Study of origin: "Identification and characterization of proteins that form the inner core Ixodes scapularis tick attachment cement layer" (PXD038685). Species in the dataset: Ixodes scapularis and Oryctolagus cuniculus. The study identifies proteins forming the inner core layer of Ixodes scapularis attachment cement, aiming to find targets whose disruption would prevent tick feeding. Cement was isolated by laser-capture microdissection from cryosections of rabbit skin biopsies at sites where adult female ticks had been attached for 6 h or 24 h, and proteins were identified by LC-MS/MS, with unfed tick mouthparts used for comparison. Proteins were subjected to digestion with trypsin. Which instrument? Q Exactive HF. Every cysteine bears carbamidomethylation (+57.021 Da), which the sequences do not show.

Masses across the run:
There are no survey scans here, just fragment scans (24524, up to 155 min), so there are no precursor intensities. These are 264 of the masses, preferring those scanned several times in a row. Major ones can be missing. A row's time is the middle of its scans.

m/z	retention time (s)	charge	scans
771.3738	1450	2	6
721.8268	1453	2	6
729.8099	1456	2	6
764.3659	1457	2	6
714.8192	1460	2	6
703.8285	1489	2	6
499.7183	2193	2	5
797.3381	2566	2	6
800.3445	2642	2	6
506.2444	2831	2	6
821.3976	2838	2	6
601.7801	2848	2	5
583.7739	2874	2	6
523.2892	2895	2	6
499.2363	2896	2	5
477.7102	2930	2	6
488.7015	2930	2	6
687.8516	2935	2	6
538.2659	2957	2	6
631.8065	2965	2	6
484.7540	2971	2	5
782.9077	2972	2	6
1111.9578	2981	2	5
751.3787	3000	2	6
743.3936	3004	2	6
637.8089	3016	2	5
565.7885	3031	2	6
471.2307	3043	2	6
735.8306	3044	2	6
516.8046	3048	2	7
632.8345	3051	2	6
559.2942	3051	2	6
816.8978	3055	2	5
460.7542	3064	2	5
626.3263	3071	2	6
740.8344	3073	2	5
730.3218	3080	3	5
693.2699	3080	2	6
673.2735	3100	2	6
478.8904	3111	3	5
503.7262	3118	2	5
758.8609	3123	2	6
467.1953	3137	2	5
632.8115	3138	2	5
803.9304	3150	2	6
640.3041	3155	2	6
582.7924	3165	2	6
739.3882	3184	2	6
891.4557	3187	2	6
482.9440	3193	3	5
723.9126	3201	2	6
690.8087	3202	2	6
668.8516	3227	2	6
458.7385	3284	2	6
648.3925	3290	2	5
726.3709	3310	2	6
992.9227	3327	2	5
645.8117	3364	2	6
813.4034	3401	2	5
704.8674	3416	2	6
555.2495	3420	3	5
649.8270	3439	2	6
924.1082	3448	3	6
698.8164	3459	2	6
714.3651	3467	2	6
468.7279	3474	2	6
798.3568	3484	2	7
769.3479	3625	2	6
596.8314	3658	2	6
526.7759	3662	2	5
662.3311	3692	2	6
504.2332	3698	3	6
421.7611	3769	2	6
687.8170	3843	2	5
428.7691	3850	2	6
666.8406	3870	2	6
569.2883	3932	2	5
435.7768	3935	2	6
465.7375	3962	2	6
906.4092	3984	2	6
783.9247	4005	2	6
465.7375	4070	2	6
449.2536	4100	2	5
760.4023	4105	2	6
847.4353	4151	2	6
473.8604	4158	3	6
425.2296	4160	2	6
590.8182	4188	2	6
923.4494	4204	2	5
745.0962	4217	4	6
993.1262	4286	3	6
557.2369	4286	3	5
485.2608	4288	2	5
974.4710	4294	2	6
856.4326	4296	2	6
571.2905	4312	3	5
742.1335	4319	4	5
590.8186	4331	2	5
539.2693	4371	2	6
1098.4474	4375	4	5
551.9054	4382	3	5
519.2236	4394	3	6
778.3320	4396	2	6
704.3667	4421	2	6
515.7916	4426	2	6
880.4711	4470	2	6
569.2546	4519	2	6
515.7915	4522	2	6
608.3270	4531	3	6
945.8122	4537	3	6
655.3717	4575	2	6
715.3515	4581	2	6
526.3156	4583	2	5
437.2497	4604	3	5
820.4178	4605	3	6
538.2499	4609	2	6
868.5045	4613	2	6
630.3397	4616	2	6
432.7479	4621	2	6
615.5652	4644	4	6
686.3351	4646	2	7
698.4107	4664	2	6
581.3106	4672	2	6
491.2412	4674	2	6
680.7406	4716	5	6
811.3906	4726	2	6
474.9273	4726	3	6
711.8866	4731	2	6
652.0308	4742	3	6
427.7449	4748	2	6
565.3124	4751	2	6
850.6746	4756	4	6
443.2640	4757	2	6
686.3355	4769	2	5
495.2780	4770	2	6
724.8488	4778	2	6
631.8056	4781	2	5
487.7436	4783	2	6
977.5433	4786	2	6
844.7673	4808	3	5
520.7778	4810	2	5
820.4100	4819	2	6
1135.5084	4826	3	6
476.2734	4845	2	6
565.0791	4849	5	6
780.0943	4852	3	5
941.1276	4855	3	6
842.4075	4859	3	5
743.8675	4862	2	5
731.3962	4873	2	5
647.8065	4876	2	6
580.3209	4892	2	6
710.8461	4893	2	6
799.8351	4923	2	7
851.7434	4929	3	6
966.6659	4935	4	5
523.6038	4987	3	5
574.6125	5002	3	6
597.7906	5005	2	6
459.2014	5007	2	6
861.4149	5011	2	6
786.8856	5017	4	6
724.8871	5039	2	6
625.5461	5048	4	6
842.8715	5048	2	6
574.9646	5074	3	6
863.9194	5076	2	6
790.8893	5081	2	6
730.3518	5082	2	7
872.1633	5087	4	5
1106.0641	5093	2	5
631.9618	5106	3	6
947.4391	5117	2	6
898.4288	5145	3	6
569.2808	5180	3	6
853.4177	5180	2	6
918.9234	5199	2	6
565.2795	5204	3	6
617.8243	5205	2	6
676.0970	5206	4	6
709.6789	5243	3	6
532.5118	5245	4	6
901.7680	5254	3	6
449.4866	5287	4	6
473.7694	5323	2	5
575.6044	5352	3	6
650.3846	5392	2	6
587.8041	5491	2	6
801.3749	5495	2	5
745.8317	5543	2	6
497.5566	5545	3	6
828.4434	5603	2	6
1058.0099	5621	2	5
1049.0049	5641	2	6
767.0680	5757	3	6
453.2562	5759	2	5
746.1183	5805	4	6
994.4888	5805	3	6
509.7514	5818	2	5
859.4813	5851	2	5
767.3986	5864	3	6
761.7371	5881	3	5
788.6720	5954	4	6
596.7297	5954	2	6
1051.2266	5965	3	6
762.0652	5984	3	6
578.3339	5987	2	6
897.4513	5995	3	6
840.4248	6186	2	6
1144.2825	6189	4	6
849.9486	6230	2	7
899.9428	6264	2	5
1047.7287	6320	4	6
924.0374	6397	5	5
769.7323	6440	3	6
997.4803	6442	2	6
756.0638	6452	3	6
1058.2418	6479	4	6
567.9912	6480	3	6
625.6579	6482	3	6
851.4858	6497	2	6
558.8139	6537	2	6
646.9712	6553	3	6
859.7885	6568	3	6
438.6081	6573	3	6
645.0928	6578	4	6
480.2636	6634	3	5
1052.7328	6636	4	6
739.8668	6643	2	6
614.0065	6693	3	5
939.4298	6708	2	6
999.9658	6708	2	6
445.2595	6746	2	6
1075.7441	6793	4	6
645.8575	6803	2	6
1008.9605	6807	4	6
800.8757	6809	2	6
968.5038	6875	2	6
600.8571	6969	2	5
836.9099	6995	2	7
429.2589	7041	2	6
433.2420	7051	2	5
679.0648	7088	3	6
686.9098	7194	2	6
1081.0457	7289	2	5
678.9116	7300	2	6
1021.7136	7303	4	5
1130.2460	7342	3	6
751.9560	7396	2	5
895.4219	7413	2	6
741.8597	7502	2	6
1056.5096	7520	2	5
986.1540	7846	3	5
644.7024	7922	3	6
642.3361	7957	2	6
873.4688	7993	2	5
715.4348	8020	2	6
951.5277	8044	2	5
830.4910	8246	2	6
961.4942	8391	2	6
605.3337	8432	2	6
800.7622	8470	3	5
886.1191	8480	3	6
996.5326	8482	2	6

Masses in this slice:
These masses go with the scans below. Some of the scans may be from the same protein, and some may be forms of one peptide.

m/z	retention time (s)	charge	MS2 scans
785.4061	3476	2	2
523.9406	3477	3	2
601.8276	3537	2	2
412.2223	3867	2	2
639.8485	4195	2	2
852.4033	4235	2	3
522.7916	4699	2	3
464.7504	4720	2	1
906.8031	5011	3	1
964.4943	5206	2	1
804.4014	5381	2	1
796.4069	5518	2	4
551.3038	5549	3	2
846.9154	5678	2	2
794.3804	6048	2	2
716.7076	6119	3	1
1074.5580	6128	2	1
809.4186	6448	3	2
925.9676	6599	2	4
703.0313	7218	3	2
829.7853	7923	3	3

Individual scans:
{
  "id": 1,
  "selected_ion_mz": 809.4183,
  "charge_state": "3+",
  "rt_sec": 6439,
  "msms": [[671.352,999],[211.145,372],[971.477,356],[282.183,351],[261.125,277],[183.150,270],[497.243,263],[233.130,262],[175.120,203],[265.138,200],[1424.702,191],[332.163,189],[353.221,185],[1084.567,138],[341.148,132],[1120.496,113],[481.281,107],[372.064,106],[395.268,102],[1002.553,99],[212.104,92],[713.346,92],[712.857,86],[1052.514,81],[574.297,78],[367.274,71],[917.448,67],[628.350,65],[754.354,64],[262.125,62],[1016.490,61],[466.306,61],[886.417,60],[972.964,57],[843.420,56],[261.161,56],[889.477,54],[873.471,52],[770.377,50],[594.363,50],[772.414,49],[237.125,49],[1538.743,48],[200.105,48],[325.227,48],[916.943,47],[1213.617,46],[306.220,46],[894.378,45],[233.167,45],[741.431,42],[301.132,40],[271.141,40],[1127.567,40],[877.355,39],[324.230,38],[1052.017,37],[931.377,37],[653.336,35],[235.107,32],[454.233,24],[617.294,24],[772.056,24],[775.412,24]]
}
Ion assignments:
y1 175.12
y5 574.30
y6 671.35
y8 971.48
y9 1084.57
y10 1213.62
y12 1424.70
y12++ 712.86
y13 1538.74
y14++ 843.42
y15++ 916.94
y17++ 1016.49
y18++ 1052.02
b2 211.15
b3 324.23
b4 395.27
b5 466.31
b6 594.36
b7 741.43
b9 1002.55
y6-H2O 653.34
b3-H2O 306.22
a2 183.15
a4 367.27
int. AQ 200.11
int. NP 212.10
int. AAQ 271.14
int. PLA 282.18
int. YH 301.13
int. PNE 341.15
int. PLAA 353.22
int. PNEI 454.23
int. PLAAQ 481.28
int. PNEIY 617.29
int. PLAAQF 628.35
int. PNEIYH 754.35
y15++ iso1 917.45
y18++ iso1 1052.51
Top hit: IPLAAQFFNPNEIYHPGNLDR
Reliability: almost certain, 99%
Next best: none
Source protein: Peroxinectin, putative (IscW_ISCW007552, B7PUM7)

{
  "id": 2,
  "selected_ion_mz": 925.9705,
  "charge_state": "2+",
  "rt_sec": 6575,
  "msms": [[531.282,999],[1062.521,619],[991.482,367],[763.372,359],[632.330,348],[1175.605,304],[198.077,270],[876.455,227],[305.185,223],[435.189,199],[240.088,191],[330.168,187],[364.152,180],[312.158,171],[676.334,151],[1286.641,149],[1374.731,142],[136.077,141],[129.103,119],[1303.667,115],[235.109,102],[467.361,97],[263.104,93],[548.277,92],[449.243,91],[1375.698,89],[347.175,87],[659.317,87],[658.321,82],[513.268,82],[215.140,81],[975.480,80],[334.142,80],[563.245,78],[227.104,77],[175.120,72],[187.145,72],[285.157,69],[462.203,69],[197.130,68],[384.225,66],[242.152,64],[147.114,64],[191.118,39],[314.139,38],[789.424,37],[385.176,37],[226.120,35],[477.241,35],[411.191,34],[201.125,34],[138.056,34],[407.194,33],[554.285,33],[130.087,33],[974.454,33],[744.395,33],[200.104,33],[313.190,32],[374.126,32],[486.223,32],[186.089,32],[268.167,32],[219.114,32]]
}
Ion assignments:
y1 147.11
y3 305.19
y5 531.28
y6 632.33
y7 763.37
y8 876.46
y9 991.48
y10 1062.52
y11 1175.61
y12 1303.67
b2 215.14
b3 330.17
b4 477.24
b5 548.28
b6 676.33
b7 789.42
b9 975.48
y1-H2O 129.10
y1-NH3 130.09
y2-NH3 201.13
y5-H2O 513.27
y9-NH3 974.45
y12-NH3 1286.64
b2-H2O 197.13
b3-H2O 312.16
b6-H2O 658.32
a2 187.15
a4 449.24
int. FA-CO 191.12
int. AQ 200.10
int. FA 219.11
int. PE 227.10
int. DF-CO 235.11
int. QL 242.15
int. DF 263.10
int. AQL 313.19
int. PES 314.14
int. DFA 334.14
int. FAQ 347.18
int. TDF 364.15
int. AQLA 384.23
int. PESA 385.18
int. TDFA 435.19
int. DFAQ 462.20
Top hit: ITDFAQLADIMTPESAK
Reliability: almost certain, 99%
Next best: none
Source protein: Peroxinectin, putative (IscW_ISCW007552, B7PUM7)

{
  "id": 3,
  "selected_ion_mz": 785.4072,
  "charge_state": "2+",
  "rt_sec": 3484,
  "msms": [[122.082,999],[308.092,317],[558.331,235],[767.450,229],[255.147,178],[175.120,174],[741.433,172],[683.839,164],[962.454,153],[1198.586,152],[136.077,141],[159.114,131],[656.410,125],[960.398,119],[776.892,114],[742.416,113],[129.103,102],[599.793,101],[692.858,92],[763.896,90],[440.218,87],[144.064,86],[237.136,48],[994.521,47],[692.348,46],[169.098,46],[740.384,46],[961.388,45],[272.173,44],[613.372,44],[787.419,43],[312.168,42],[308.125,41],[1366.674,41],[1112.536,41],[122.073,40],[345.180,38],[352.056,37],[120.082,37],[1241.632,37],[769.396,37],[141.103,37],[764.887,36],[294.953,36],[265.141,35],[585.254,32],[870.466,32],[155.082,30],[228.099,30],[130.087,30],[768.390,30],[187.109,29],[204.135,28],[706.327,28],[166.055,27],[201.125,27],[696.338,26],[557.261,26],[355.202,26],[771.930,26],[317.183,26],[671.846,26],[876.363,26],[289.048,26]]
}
Ion assignments:
y1 175.12
y2 272.17
y8 962.45
y12++ 692.35
b2 187.11
b4 355.20
b11 1241.63
y2-NH3 255.15
y3-NH3 312.17
y10-NH3 1198.59
y10-NH3++ 599.79
y12-NH3 1366.67
y12-NH3++ 683.84
b2-H2O 169.10
a2 159.11
p-NH3++ 776.89
imm. F 120.08
Top hit: SVPAPRPQCTFGPR
Reliability: highly likely, 90%
Next best: none
Source protein: Peroxinectin, putative (IscW_ISCW007552, B7PUM7)

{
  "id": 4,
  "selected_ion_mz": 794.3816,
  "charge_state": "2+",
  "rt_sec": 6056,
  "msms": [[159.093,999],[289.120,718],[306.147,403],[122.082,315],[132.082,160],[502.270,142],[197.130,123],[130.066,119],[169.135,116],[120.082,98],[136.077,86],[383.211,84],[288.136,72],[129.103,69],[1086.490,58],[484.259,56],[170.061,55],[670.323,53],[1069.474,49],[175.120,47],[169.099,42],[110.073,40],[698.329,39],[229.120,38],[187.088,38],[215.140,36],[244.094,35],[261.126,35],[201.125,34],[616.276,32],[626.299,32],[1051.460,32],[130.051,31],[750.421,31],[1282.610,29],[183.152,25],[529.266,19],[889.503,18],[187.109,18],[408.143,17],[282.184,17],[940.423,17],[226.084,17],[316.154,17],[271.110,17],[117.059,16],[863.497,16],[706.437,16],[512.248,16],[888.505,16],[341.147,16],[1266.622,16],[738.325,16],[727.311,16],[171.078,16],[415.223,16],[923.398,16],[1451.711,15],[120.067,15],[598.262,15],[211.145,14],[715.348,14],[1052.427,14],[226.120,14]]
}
Ion assignments:
y1 120.07
y2 306.15
y4 502.27
b2 187.11
b4 415.22
b5 529.27
b6 715.35
b9 1086.49
b11 1282.61
y2-H2O 288.14
y4-H2O 484.26
b2-H2O 169.10
b3-H2O 282.18
b8-NH3 940.42
b9-NH3 1069.47
int. PV-CO 169.14
int. PV 197.13
int. SL 201.13
int. NE-H2O 226.08
int. LD 229.12
int. NE 244.09
int. SLD 316.15
int. NEP 341.15
int. PVW 383.21
imm. W 159.09
Top hit: VSLDNWQNEPVWT
Reliability: almost certain, 99%
Next best: none
Source protein: Peroxinectin, putative (IscW_ISCW007552, B7PUM7)

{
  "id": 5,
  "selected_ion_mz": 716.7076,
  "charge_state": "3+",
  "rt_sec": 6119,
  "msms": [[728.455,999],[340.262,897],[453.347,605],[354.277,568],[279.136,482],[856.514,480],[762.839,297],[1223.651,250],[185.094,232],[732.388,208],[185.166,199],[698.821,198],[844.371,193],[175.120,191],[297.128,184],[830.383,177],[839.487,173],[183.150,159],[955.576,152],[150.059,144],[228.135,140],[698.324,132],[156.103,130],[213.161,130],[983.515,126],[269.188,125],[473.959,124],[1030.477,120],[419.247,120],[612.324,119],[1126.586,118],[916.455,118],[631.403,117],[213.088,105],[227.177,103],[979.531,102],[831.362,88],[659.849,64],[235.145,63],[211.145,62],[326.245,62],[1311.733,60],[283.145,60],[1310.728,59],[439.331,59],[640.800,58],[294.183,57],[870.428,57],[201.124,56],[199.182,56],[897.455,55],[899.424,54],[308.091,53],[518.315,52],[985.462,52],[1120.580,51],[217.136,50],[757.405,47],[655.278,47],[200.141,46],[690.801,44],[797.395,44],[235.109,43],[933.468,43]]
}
Ion assignments:
y1 175.12
y3 419.25
y4 518.32
y5 631.40
y6 728.46
y7 856.51
y8 955.58
b2 213.16
b9 1030.48
y7-NH3 839.49
a2 185.17
Top hit: VICDNSNLNYVQPLVMIR
Reliability: almost certain, 99%
Next best: none
Source protein: Peroxinectin, putative (IscW_ISCW007552, B7PUM7)

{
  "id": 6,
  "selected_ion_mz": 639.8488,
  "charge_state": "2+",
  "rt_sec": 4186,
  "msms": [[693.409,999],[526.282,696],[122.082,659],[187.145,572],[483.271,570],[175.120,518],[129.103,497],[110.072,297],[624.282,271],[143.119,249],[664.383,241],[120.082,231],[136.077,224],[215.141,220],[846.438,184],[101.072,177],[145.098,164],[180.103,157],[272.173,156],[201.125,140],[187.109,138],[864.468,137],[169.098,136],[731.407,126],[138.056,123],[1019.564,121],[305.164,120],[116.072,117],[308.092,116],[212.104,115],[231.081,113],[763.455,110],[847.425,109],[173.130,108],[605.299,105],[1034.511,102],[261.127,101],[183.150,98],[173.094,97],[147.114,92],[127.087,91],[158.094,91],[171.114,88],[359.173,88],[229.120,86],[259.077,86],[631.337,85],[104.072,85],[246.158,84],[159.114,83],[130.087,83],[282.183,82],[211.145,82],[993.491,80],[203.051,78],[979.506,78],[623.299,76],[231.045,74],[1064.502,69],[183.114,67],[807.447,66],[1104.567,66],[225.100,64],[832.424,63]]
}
Ion assignments:
y1 175.12
y2 272.17
y4 483.27
y6 693.41
y7 807.45
y8 864.47
y9 979.51
b2 187.11
b11 1104.57
y1-NH3 158.09
b2-H2O 169.10
b3-H2O 282.18
a2 159.11
p-NH3++ 631.34
Top hit: VSLDGNPLPNPR
Reliability: almost certain, 99%
Next best: none
Source protein: Peroxinectin, putative (IscW_ISCW007552, B7PUM7)

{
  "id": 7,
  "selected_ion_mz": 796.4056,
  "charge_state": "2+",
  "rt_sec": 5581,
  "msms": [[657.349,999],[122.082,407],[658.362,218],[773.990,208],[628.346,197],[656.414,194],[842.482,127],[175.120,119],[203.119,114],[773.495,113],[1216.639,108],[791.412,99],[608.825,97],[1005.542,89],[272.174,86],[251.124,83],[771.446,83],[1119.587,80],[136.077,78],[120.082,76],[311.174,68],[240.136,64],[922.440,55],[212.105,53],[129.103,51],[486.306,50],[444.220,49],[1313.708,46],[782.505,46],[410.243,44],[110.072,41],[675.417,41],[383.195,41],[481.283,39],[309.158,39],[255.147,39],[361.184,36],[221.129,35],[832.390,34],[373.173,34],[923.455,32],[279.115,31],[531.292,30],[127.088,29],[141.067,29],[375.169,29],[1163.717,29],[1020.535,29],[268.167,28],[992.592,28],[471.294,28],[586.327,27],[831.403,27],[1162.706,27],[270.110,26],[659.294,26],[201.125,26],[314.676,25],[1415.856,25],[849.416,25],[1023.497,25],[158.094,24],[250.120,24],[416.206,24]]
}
Ion assignments:
y1 175.12
y2 272.17
y4 486.31
y6 656.41
y7 771.45
y8 842.48
y9 1005.54
y10 1119.59
y11 1216.64
y11++ 608.83
y12++ 657.35
b2 279.12
y1-NH3 158.09
y2-NH3 255.15
a2 251.12
int. PN 212.11
int. PPN 309.16
int. PNY 375.17
imm. F 120.08
imm. Y 136.08
Top hit: FMPPNYADGLTLPR
Reliability: almost certain, 99%
Next best: none
Source protein: Peroxinectin, putative (IscW_ISCW007552, B7PUM7)

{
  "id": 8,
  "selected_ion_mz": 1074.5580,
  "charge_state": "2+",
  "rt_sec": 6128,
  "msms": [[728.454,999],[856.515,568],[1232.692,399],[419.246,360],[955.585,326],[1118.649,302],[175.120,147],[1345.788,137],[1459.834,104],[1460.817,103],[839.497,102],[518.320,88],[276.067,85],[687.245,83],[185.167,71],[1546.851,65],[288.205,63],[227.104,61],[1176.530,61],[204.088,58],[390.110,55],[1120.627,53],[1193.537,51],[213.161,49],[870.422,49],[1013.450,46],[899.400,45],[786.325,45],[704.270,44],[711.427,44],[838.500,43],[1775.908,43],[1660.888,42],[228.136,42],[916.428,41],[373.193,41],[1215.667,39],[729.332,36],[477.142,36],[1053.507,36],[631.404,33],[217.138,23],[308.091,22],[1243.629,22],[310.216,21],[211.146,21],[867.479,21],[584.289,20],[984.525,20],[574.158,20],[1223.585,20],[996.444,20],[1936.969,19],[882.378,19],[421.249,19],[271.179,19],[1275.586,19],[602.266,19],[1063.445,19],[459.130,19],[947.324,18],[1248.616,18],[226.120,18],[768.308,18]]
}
The same neutral mass as scan 5, at another charge and at about the same time. Shared peaks include scan 5's b2, y1, y3, y4, y5, y6, y7 and y8.
Ion assignments:
y1 175.12
y2 288.21
y3 419.25
y4 518.32
y5 631.40
y6 728.45
y7 856.52
y8 955.59
y9 1118.65
y10 1232.69
y11 1345.79
y12 1459.83
y13 1546.85
y14 1660.89
y15 1775.91
b2 213.16
b3 373.19
b5 602.27
b8 916.43
b10 1193.54
y2-NH3 271.18
y6-NH3 711.43
y7-NH3 839.50
y10-NH3 1215.67
b8-NH3 899.40
b9-NH3 1013.45
b11-NH3 1275.59
a2 185.17
int. PL 211.15
int. QP 226.12
int. NL 228.14
int. CD 276.07
int. PLV 310.22
int. CDN 390.11
int. CDNS 477.14
Top hit: VICDNSNLNYVQPLVMIR
Reliability: almost certain, 99%
Next best: none
Source protein: Peroxinectin, putative (IscW_ISCW007552, B7PUM7)

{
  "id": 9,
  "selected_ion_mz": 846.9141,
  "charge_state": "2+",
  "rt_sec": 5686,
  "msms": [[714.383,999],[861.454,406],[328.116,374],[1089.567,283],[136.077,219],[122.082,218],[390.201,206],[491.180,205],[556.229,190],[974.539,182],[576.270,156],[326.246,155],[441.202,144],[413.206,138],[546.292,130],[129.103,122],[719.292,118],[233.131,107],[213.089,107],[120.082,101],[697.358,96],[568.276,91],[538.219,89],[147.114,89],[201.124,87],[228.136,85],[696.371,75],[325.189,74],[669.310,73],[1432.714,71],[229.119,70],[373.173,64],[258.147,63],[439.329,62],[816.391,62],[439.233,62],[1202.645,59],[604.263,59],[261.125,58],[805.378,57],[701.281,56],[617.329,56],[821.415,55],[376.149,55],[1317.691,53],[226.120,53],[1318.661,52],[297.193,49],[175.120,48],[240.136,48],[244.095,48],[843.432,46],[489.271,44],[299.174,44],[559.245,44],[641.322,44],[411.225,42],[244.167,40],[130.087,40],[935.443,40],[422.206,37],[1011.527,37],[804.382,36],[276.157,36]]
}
Ion assignments:
y1 147.11
y2 276.16
y3 390.20
y4 489.27
y5 546.29
y6 617.33
y7 714.38
y8 861.45
y9 974.54
y10 1089.57
y11 1202.65
y12 1317.69
y13 1432.71
b2 261.13
b3 376.15
b4 491.18
b5 604.26
b6 719.29
y1-H2O 129.10
y1-NH3 130.09
y2-H2O 258.15
y3-NH3 373.17
y7-H2O 696.37
y7-NH3 697.36
y8-H2O 843.43
b6-H2O 701.28
a2 233.13
a5 576.27
int. DI-CO 201.12
int. PD 213.09
int. PAG 226.12
int. AGV 228.14
int. DI 229.12
int. NE 244.10
int. PAGV 325.19
int. PDD 328.12
int. PAGVN 439.23
int. PDDI 441.20
int. PDDID 556.23
int. PAGVNE 568.28
int. PDDIDL 669.31
imm. F 120.08
imm. Y 136.08
Top hit: YPDDIDLFPAGVNEK
Reliability: almost certain, 99%
Next best: none
Source protein: Peroxinectin, putative (IscW_ISCW007552, B7PUM7)

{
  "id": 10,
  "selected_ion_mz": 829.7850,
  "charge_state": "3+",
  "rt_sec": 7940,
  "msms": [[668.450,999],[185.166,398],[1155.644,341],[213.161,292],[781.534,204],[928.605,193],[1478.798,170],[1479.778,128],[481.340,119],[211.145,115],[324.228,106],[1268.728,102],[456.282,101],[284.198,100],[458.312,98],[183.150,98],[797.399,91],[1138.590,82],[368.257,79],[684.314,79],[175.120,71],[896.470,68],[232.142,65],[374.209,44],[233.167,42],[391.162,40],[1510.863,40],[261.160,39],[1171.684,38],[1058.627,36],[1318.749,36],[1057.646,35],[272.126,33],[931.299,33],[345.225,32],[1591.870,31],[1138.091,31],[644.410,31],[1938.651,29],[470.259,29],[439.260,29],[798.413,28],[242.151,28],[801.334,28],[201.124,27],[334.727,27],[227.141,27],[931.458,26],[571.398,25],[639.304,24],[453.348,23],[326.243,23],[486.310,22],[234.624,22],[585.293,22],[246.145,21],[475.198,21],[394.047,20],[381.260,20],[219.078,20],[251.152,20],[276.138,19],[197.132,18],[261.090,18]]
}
Ion assignments:
y1 175.12
y2 232.14
y3 345.23
y4 458.31
y5 571.40
y6 668.45
y6++ 334.73
y7 781.53
y8 928.61
y9 1057.65
y10 1171.68
y11 1318.75
y12 1478.80
y13 1591.87
y19++ 1138.09
b2 213.16
b3 284.20
b8 896.47
b10++ 585.29
a2 185.17
int. LP-CO 183.15
int. LP 211.15
int. FL-CO 233.17
int. VAA 242.15
int. HI 251.15
int. FL 261.16
int. AAE 272.13
int. FQ 276.14
int. LPL 324.23
int. FNE 391.16
y19++ iso1 1138.59
Top hit: IVAAEFQHICFNEFLPLLLGR
Reliability: almost certain, 99%
Next best: none
Source protein: Peroxinectin, putative (IscW_ISCW007552, B7PUM7)

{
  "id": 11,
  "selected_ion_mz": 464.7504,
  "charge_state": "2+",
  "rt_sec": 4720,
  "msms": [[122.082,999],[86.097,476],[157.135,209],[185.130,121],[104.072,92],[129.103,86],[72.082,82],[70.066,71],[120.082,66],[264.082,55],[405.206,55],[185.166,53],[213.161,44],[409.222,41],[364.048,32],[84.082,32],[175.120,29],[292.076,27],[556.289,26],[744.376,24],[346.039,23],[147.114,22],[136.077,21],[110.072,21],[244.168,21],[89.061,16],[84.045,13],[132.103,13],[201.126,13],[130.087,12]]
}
Ion assignments:
y1 175.12
y3 409.22
y4 556.29
y6 744.38
b2 185.13
a2 157.14
a3 244.17
imm. L/I 86.10
imm. F 120.08
Top hit: LASTFFSR
Reliability: almost certain, 98%
Next best: none
Source protein: Peroxinectin, putative (IscW_ISCW007552, B7PUM7)

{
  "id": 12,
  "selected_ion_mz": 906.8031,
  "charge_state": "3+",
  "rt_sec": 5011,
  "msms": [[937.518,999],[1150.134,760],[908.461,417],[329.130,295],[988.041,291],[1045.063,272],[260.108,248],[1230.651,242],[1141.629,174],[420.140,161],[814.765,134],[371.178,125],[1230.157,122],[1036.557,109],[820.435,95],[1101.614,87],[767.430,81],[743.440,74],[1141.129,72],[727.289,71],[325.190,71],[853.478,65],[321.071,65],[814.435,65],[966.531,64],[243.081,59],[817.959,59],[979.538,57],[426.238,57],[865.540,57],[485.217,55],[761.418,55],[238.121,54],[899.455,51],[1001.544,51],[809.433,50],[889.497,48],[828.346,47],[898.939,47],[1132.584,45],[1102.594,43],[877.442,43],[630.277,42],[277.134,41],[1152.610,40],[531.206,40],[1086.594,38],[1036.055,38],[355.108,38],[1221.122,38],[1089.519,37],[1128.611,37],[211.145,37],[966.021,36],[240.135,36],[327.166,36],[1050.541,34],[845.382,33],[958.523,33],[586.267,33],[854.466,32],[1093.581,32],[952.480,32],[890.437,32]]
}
Ion assignments:
y7 743.44
y14++ 767.43
y15++ 817.96
y16++ 853.48
y18++ 937.52
y19++ 988.04
y20++ 1045.06
y21++ 1101.61
y22++ 1150.13
y23++ 1230.16
y23+++ 820.44
b2 260.11
b3 420.14
b5 630.28
y15-NH3++ 809.43
y19-NH3++ 979.54
y20-H2O++ 1036.06
y20-NH3++ 1036.56
y22-H2O++ 1141.13
y22-NH3++ 1141.63
b6-NH3 727.29
b7-NH3 828.35
int. PL 211.15
int. PAA 240.14
int. CC 321.07
int. PLN 325.19
int. CPL 371.18
int. PLNT 426.24
int. CCPL 531.21
y23++ iso1 1230.65
Top hit: VCCPLNTPAATGTLEFSRPVTVTAR
Reliability: highly likely, 90%
Next best: none
Source protein: Peroxinectin, putative (IscW_ISCW007552, B7PUM7)

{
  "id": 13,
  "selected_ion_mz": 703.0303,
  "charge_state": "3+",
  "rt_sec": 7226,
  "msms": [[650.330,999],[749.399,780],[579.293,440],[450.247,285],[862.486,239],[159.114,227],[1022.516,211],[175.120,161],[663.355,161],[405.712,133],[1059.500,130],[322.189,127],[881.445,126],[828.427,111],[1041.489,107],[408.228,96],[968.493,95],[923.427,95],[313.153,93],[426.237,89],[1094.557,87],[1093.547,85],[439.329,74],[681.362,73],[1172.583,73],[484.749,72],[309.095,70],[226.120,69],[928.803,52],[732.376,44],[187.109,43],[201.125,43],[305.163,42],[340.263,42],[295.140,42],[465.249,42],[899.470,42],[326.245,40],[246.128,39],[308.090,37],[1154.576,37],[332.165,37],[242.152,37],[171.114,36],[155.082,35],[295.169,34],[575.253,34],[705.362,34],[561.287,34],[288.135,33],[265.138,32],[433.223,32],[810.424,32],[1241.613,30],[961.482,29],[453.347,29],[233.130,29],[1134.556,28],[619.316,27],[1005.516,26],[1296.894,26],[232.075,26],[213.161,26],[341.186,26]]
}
Ion assignments:
y1 175.12
y2 322.19
y3 450.25
y4 579.29
y5 650.33
y6 749.40
y7 862.49
y8 1022.52
y9 1093.55
b2 187.11
b4 341.19
y2-NH3 305.16
y3-NH3 433.22
y4-H2O 561.29
y6-NH3 732.38
a2 159.11
int. PG 155.08
int. LG 171.11
int. LV 213.16
int. AC 232.08
int. PGGT 313.15
int. PGGTL 426.24
y9 iso1 1094.56
Top hit: SVPGGTLGPTFACLVAEQFR
Reliability: almost certain, 99%
Next best: none
Source protein: Peroxinectin, putative (IscW_ISCW007552, B7PUM7)

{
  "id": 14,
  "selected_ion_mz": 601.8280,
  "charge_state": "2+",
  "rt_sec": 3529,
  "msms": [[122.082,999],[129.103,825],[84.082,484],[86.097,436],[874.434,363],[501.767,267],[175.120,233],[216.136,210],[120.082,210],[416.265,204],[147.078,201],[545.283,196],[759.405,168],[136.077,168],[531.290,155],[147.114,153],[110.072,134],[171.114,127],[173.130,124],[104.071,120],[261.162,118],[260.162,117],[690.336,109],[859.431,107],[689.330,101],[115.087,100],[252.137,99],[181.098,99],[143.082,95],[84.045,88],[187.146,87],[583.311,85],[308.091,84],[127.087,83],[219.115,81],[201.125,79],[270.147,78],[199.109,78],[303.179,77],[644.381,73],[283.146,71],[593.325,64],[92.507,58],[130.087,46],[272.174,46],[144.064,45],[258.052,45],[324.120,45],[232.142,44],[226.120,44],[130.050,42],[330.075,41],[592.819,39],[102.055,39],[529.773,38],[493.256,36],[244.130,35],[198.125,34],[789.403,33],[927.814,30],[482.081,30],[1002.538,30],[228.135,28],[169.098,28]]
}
Ion assignments:
y1 175.12
y2 232.14
y3 303.18
y4 416.27
y5 531.29
y6 644.38
y7 759.41
y8 874.43
y9 1002.54
y9++ 501.77
y10++ 545.28
b2 201.13
y9-NH3++ 493.26
a2 173.13
p-H2O++ 592.82
imm. K-NH3 84.08
imm. L/I 86.10
Top hit: ISKDDLDIAGR
Reliability: almost certain, 99%
Next best: none
Source protein: Peroxinectin, putative (IscW_ISCW007552, B7PUM7)

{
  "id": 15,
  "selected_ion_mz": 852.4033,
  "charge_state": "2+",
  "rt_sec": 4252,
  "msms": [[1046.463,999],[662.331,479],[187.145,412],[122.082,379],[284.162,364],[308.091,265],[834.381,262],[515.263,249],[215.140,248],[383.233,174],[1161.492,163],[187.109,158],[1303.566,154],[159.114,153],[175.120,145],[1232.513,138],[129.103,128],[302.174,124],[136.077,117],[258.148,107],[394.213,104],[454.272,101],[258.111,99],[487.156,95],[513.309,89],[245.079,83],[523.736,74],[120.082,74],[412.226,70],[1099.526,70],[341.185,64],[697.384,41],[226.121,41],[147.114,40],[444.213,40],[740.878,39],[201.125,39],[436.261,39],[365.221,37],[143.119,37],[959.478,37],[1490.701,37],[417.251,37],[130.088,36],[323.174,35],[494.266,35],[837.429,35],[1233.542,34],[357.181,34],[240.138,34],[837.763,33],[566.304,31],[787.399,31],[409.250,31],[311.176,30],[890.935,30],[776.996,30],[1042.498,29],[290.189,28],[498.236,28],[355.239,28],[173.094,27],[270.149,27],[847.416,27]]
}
Ion assignments:
y1 175.12
y4 515.26
y5 662.33
y7 834.38
y9 1046.46
y9++ 523.74
y10 1161.49
y12 1303.57
b2 215.14
b3 302.17
y4-NH3 498.24
b3-H2O 284.16
b4-H2O 383.23
b5-H2O 454.27
a2 187.15
int. SV-CO 159.11
int. SV 187.11
int. IS 201.13
int. SVA-H2O 240.14
int. AAD 258.11
int. SVA 258.15
int. VAAD 357.18
imm. F 120.08
Top hit: TISVAADPDGDFPNER
Reliability: almost certain, 99%
Next best: none
Source protein: Peroxinectin, putative (IscW_ISCW007552, B7PUM7)

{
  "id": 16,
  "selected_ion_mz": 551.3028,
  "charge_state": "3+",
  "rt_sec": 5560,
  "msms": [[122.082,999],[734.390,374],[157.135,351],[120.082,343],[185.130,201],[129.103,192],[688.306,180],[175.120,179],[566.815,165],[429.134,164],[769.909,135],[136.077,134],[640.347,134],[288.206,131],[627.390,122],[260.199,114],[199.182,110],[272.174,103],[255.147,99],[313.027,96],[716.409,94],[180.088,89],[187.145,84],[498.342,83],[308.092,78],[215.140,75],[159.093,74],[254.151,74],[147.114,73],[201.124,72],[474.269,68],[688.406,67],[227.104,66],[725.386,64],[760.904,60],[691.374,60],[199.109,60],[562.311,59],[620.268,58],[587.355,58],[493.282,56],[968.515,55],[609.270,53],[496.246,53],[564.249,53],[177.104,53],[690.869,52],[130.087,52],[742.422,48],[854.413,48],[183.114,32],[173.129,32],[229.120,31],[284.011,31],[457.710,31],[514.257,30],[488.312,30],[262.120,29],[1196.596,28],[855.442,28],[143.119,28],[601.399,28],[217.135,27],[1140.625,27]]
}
Ion assignments:
y1 175.12
y2 272.17
y4 498.34
y5 627.39
y6 742.42
y8++ 493.28
y9++ 566.82
y10++ 640.35
y12++ 734.39
y13++ 769.91
b2 185.13
b12++ 690.87
y2-NH3 255.15
y6-NH3 725.39
y8-NH3 968.52
y13-H2O++ 760.90
b3-H2O 254.15
a2 157.14
imm. F 120.08
b12++ iso1 691.37
Top hit: LASTFFSRDELLPR
Reliability: almost certain, 99%
Next best: none
Source protein: Peroxinectin, putative (IscW_ISCW007552, B7PUM7)

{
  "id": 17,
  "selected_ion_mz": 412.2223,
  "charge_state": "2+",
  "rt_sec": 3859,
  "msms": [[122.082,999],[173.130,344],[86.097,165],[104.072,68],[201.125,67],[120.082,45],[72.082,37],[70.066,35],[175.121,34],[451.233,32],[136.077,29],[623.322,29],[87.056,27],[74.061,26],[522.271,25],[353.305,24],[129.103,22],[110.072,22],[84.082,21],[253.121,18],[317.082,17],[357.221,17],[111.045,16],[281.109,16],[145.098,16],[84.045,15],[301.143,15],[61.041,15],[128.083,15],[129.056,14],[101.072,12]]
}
Ion assignments:
y1 175.12
y3 451.23
y4 522.27
y5 623.32
b2 201.13
a2 173.13
imm. T 74.06
imm. E-H2O 84.05
imm. L/I 86.10
imm. F 120.08
Top hit: SLTAFER
Reliability: highly likely, 95%
Next best: none
Source protein: Peroxinectin, putative (IscW_ISCW007552, B7PUM7)

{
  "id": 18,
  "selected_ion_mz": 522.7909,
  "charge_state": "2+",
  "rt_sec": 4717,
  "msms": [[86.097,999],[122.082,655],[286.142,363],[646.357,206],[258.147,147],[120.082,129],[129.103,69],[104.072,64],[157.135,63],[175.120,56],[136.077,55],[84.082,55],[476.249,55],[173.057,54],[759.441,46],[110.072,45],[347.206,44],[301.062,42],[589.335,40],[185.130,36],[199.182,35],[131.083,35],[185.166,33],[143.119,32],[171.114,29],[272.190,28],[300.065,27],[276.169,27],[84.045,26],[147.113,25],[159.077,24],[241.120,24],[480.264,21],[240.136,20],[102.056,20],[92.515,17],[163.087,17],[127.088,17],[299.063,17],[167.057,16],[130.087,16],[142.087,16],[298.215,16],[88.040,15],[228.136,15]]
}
Ion assignments:
y1 175.12
y2 276.17
y3 347.21
y4 476.25
y5 589.34
y6 646.36
y7 759.44
b2 173.06
b3 286.14
a1 88.04
a3 258.15
int. GL-CO 143.12
int. GL 171.11
imm. E-H2O 84.05
imm. L/I 86.10
imm. E 102.06
Top hit: DGLIGLEATR
Reliability: almost certain, 99%
Next best: none
Source protein: Peroxinectin, putative (IscW_ISCW007552, B7PUM7)

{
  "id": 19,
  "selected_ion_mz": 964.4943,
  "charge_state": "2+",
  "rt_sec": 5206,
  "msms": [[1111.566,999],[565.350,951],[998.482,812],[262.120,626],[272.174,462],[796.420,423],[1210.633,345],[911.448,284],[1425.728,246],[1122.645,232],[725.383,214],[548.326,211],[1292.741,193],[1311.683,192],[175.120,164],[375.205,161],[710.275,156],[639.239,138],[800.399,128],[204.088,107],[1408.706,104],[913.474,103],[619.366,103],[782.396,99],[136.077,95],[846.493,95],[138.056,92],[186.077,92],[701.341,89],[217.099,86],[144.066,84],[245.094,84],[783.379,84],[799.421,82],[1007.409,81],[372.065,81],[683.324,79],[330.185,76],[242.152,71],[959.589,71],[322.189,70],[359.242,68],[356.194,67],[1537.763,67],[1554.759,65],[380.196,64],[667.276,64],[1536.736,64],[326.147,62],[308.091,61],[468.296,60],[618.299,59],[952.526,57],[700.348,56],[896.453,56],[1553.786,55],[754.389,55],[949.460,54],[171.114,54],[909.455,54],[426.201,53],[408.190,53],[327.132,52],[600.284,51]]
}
Ion assignments:
y1 175.12
y2 272.17
y4 468.30
y5 565.35
y6 725.38
y7 796.42
y8 911.45
y9 998.48
y10 1111.57
y11 1210.63
y12 1311.68
y13 1425.73
y14 1553.79
b2 262.12
b3 375.21
y5-NH3 548.33
y13-NH3 1408.71
b2-NH3 245.09
b5-NH3 600.28
b6-H2O 700.35
b7-H2O 799.42
b7-NH3 800.40
int. IQ 242.15
int. NIQ 356.19
Top hit: FNIQNTVISDACPPVPR
Reliability: almost certain, 99%
Next best: none
Source protein: Peroxinectin, putative (IscW_ISCW007552, B7PUM7)

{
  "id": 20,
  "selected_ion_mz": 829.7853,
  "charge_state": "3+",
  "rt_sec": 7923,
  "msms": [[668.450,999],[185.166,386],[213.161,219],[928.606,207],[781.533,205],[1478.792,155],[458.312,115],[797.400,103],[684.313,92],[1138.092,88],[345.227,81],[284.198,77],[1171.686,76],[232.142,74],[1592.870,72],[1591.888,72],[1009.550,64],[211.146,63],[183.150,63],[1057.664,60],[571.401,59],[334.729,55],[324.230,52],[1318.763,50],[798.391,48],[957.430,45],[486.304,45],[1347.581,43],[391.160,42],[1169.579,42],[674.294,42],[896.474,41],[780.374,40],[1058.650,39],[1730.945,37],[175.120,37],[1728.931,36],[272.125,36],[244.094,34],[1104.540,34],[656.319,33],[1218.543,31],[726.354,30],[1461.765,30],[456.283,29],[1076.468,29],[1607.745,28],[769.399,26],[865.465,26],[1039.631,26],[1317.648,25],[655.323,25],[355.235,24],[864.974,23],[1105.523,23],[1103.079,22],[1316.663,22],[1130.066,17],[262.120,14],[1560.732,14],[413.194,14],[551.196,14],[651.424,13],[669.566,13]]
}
Same precursor as scan 10 and at about the same time. Shared peaks include scan 10's y6++, y7, y8, y10, y11, y12, y13 and y19++.
Ion assignments:
y1 175.12
y2 232.14
y3 345.23
y4 458.31
y5 571.40
y6 668.45
y6++ 334.73
y7 781.53
y8 928.61
y10 1171.69
y11 1318.76
y12 1478.79
y13 1591.89
y14 1728.93
y14++ 864.97
y19++ 1138.09
b2 213.16
b3 284.20
b4 355.24
b8 896.47
b9 1009.55
b10 1169.58
b11 1316.66
b13++ 780.37
y6-NH3 651.42
y9-H2O 1039.63
y12-NH3 1461.77
a2 185.17
int. LP-CO 183.15
int. LP 211.15
int. NE 244.09
int. FN 262.12
int. AAE 272.13
int. LPL 324.23
int. FNE 391.16
int. FQH 413.19
int. CFNE 551.20
Top hit: IVAAEFQHICFNEFLPLLLGR
Reliability: almost certain, 99%
Next best: none
Source protein: Peroxinectin, putative (IscW_ISCW007552, B7PUM7)

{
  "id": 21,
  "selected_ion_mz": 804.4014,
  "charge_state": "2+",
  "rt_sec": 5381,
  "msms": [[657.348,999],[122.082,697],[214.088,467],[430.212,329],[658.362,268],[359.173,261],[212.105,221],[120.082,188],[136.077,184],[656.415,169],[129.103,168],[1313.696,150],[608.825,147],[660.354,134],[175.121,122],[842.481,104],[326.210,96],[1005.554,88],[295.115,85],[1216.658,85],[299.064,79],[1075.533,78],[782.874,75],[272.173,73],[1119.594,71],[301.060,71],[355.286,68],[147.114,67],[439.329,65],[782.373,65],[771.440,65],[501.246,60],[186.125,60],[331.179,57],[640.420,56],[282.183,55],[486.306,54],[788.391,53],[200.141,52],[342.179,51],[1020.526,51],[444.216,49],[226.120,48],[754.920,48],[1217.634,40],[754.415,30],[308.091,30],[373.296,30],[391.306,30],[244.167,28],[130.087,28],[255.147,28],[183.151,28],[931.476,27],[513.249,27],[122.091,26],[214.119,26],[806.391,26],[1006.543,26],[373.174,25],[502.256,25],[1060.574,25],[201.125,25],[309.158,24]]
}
Relative to scan 7, this peptide measures about 15.99 Da heavier. Shared peaks include that scan's y6, y7, y8, y9, y10, y11, y11++ and y12++. Moved by the same mass: that scan's b2 to 295.12.
Ion assignments:
y1 175.12
y2 272.17
y4 486.31
y6 656.42
y7 771.44
y8 842.48
y9 1005.55
y10 1119.59
y11 1216.66
y11++ 608.83
y12 1313.70
y12++ 657.35
b2 295.12
y2-NH3 255.15
y7-NH3 754.42
int. PPN 309.16
imm. F 120.08
imm. Y 136.08
Top hit: FM(ox)PPNYADGLTLPR
Reliability: almost certain, 99%
Next best: none
Source protein: Peroxinectin, putative (IscW_ISCW007552, B7PUM7)

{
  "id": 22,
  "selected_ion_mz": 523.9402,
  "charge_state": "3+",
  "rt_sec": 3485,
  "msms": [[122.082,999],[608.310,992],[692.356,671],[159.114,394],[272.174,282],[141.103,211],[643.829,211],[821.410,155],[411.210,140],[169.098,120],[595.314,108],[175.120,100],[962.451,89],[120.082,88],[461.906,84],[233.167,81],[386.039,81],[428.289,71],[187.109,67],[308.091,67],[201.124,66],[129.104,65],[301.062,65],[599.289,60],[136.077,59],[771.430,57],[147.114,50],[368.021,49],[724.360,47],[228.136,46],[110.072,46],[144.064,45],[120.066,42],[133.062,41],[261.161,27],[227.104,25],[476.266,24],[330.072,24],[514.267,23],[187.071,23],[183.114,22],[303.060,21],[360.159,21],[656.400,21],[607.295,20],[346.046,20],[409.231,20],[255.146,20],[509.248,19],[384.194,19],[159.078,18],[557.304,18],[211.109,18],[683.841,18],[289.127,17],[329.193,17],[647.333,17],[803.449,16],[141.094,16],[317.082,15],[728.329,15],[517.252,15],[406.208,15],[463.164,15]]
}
The same neutral mass as scan 3, at another charge and at about the same time. Shared peaks include that scan's b2, y1, y2, y8 and y12++.
Ion assignments:
y1 175.12
y2 272.17
y3 329.19
y4 476.27
y8 962.45
y10++ 608.31
y11++ 643.83
y12++ 692.36
y12+++ 461.91
b2 187.11
y2-NH3 255.15
y12-NH3++ 683.84
b2-H2O 169.10
a2 159.11
imm. F 120.08
Top hit: SVPAPRPQCTFGPR
Reliability: almost certain, 99%
Next best: none
Source protein: Peroxinectin, putative (IscW_ISCW007552, B7PUM7)

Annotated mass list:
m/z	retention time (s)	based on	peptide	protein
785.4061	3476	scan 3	SVPAPRPQCTFGPR	Peroxinectin, putative (B7PUM7)
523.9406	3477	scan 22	SVPAPRPQCTFGPR	Peroxinectin, putative (B7PUM7)
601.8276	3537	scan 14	ISKDDLDIAGR	Peroxinectin, putative (B7PUM7)
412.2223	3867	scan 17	SLTAFER	Peroxinectin, putative (B7PUM7)
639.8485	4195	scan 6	VSLDGNPLPNPR	Peroxinectin, putative (B7PUM7)
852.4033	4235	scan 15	TISVAADPDGDFPNER	Peroxinectin, putative (B7PUM7)
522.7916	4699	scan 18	DGLIGLEATR	Peroxinectin, putative (B7PUM7)
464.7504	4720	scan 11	LASTFFSR	Peroxinectin, putative (B7PUM7)
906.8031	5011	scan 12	VCCPLNTPAATGTLEFSRPVTVTAR	Peroxinectin, putative (B7PUM7)
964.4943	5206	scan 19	FNIQNTVISDACPPVPR	Peroxinectin, putative (B7PUM7)
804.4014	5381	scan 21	FM(ox)PPNYADGLTLPR	Peroxinectin, putative (B7PUM7)
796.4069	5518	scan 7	FMPPNYADGLTLPR	Peroxinectin, putative (B7PUM7)
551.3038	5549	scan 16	LASTFFSRDELLPR	Peroxinectin, putative (B7PUM7)
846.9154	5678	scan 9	YPDDIDLFPAGVNEK	Peroxinectin, putative (B7PUM7)
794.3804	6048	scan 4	VSLDNWQNEPVWT	Peroxinectin, putative (B7PUM7)
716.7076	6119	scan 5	VICDNSNLNYVQPLVMIR	Peroxinectin, putative (B7PUM7)
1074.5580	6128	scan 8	VICDNSNLNYVQPLVMIR	Peroxinectin, putative (B7PUM7)
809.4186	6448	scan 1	IPLAAQFFNPNEIYHPGNLDR	Peroxinectin, putative (B7PUM7)
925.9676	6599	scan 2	ITDFAQLADIMTPESAK	Peroxinectin, putative (B7PUM7)
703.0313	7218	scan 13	SVPGGTLGPTFACLVAEQFR	Peroxinectin, putative (B7PUM7)
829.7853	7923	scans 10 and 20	IVAAEFQHICFNEFLPLLLGR	Peroxinectin, putative (B7PUM7)

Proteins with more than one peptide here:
- Scans 1, 2, 3, 4, 5, 6, 7, 8, 9, 10, 11, 12, 13, 14, 15, 16, 17, 18, 19, 20, 21 and 22: 18 peptides of Peroxinectin, putative (IscW_ISCW007552, B7PUM7). These scans cover residues 100-124, 131-141, 189-198, 218-234, 258-306, 379-392, 426-439, 507-527, 587-607, 672-688, 696-730, 765-782 and 800-812 of its 812 residues.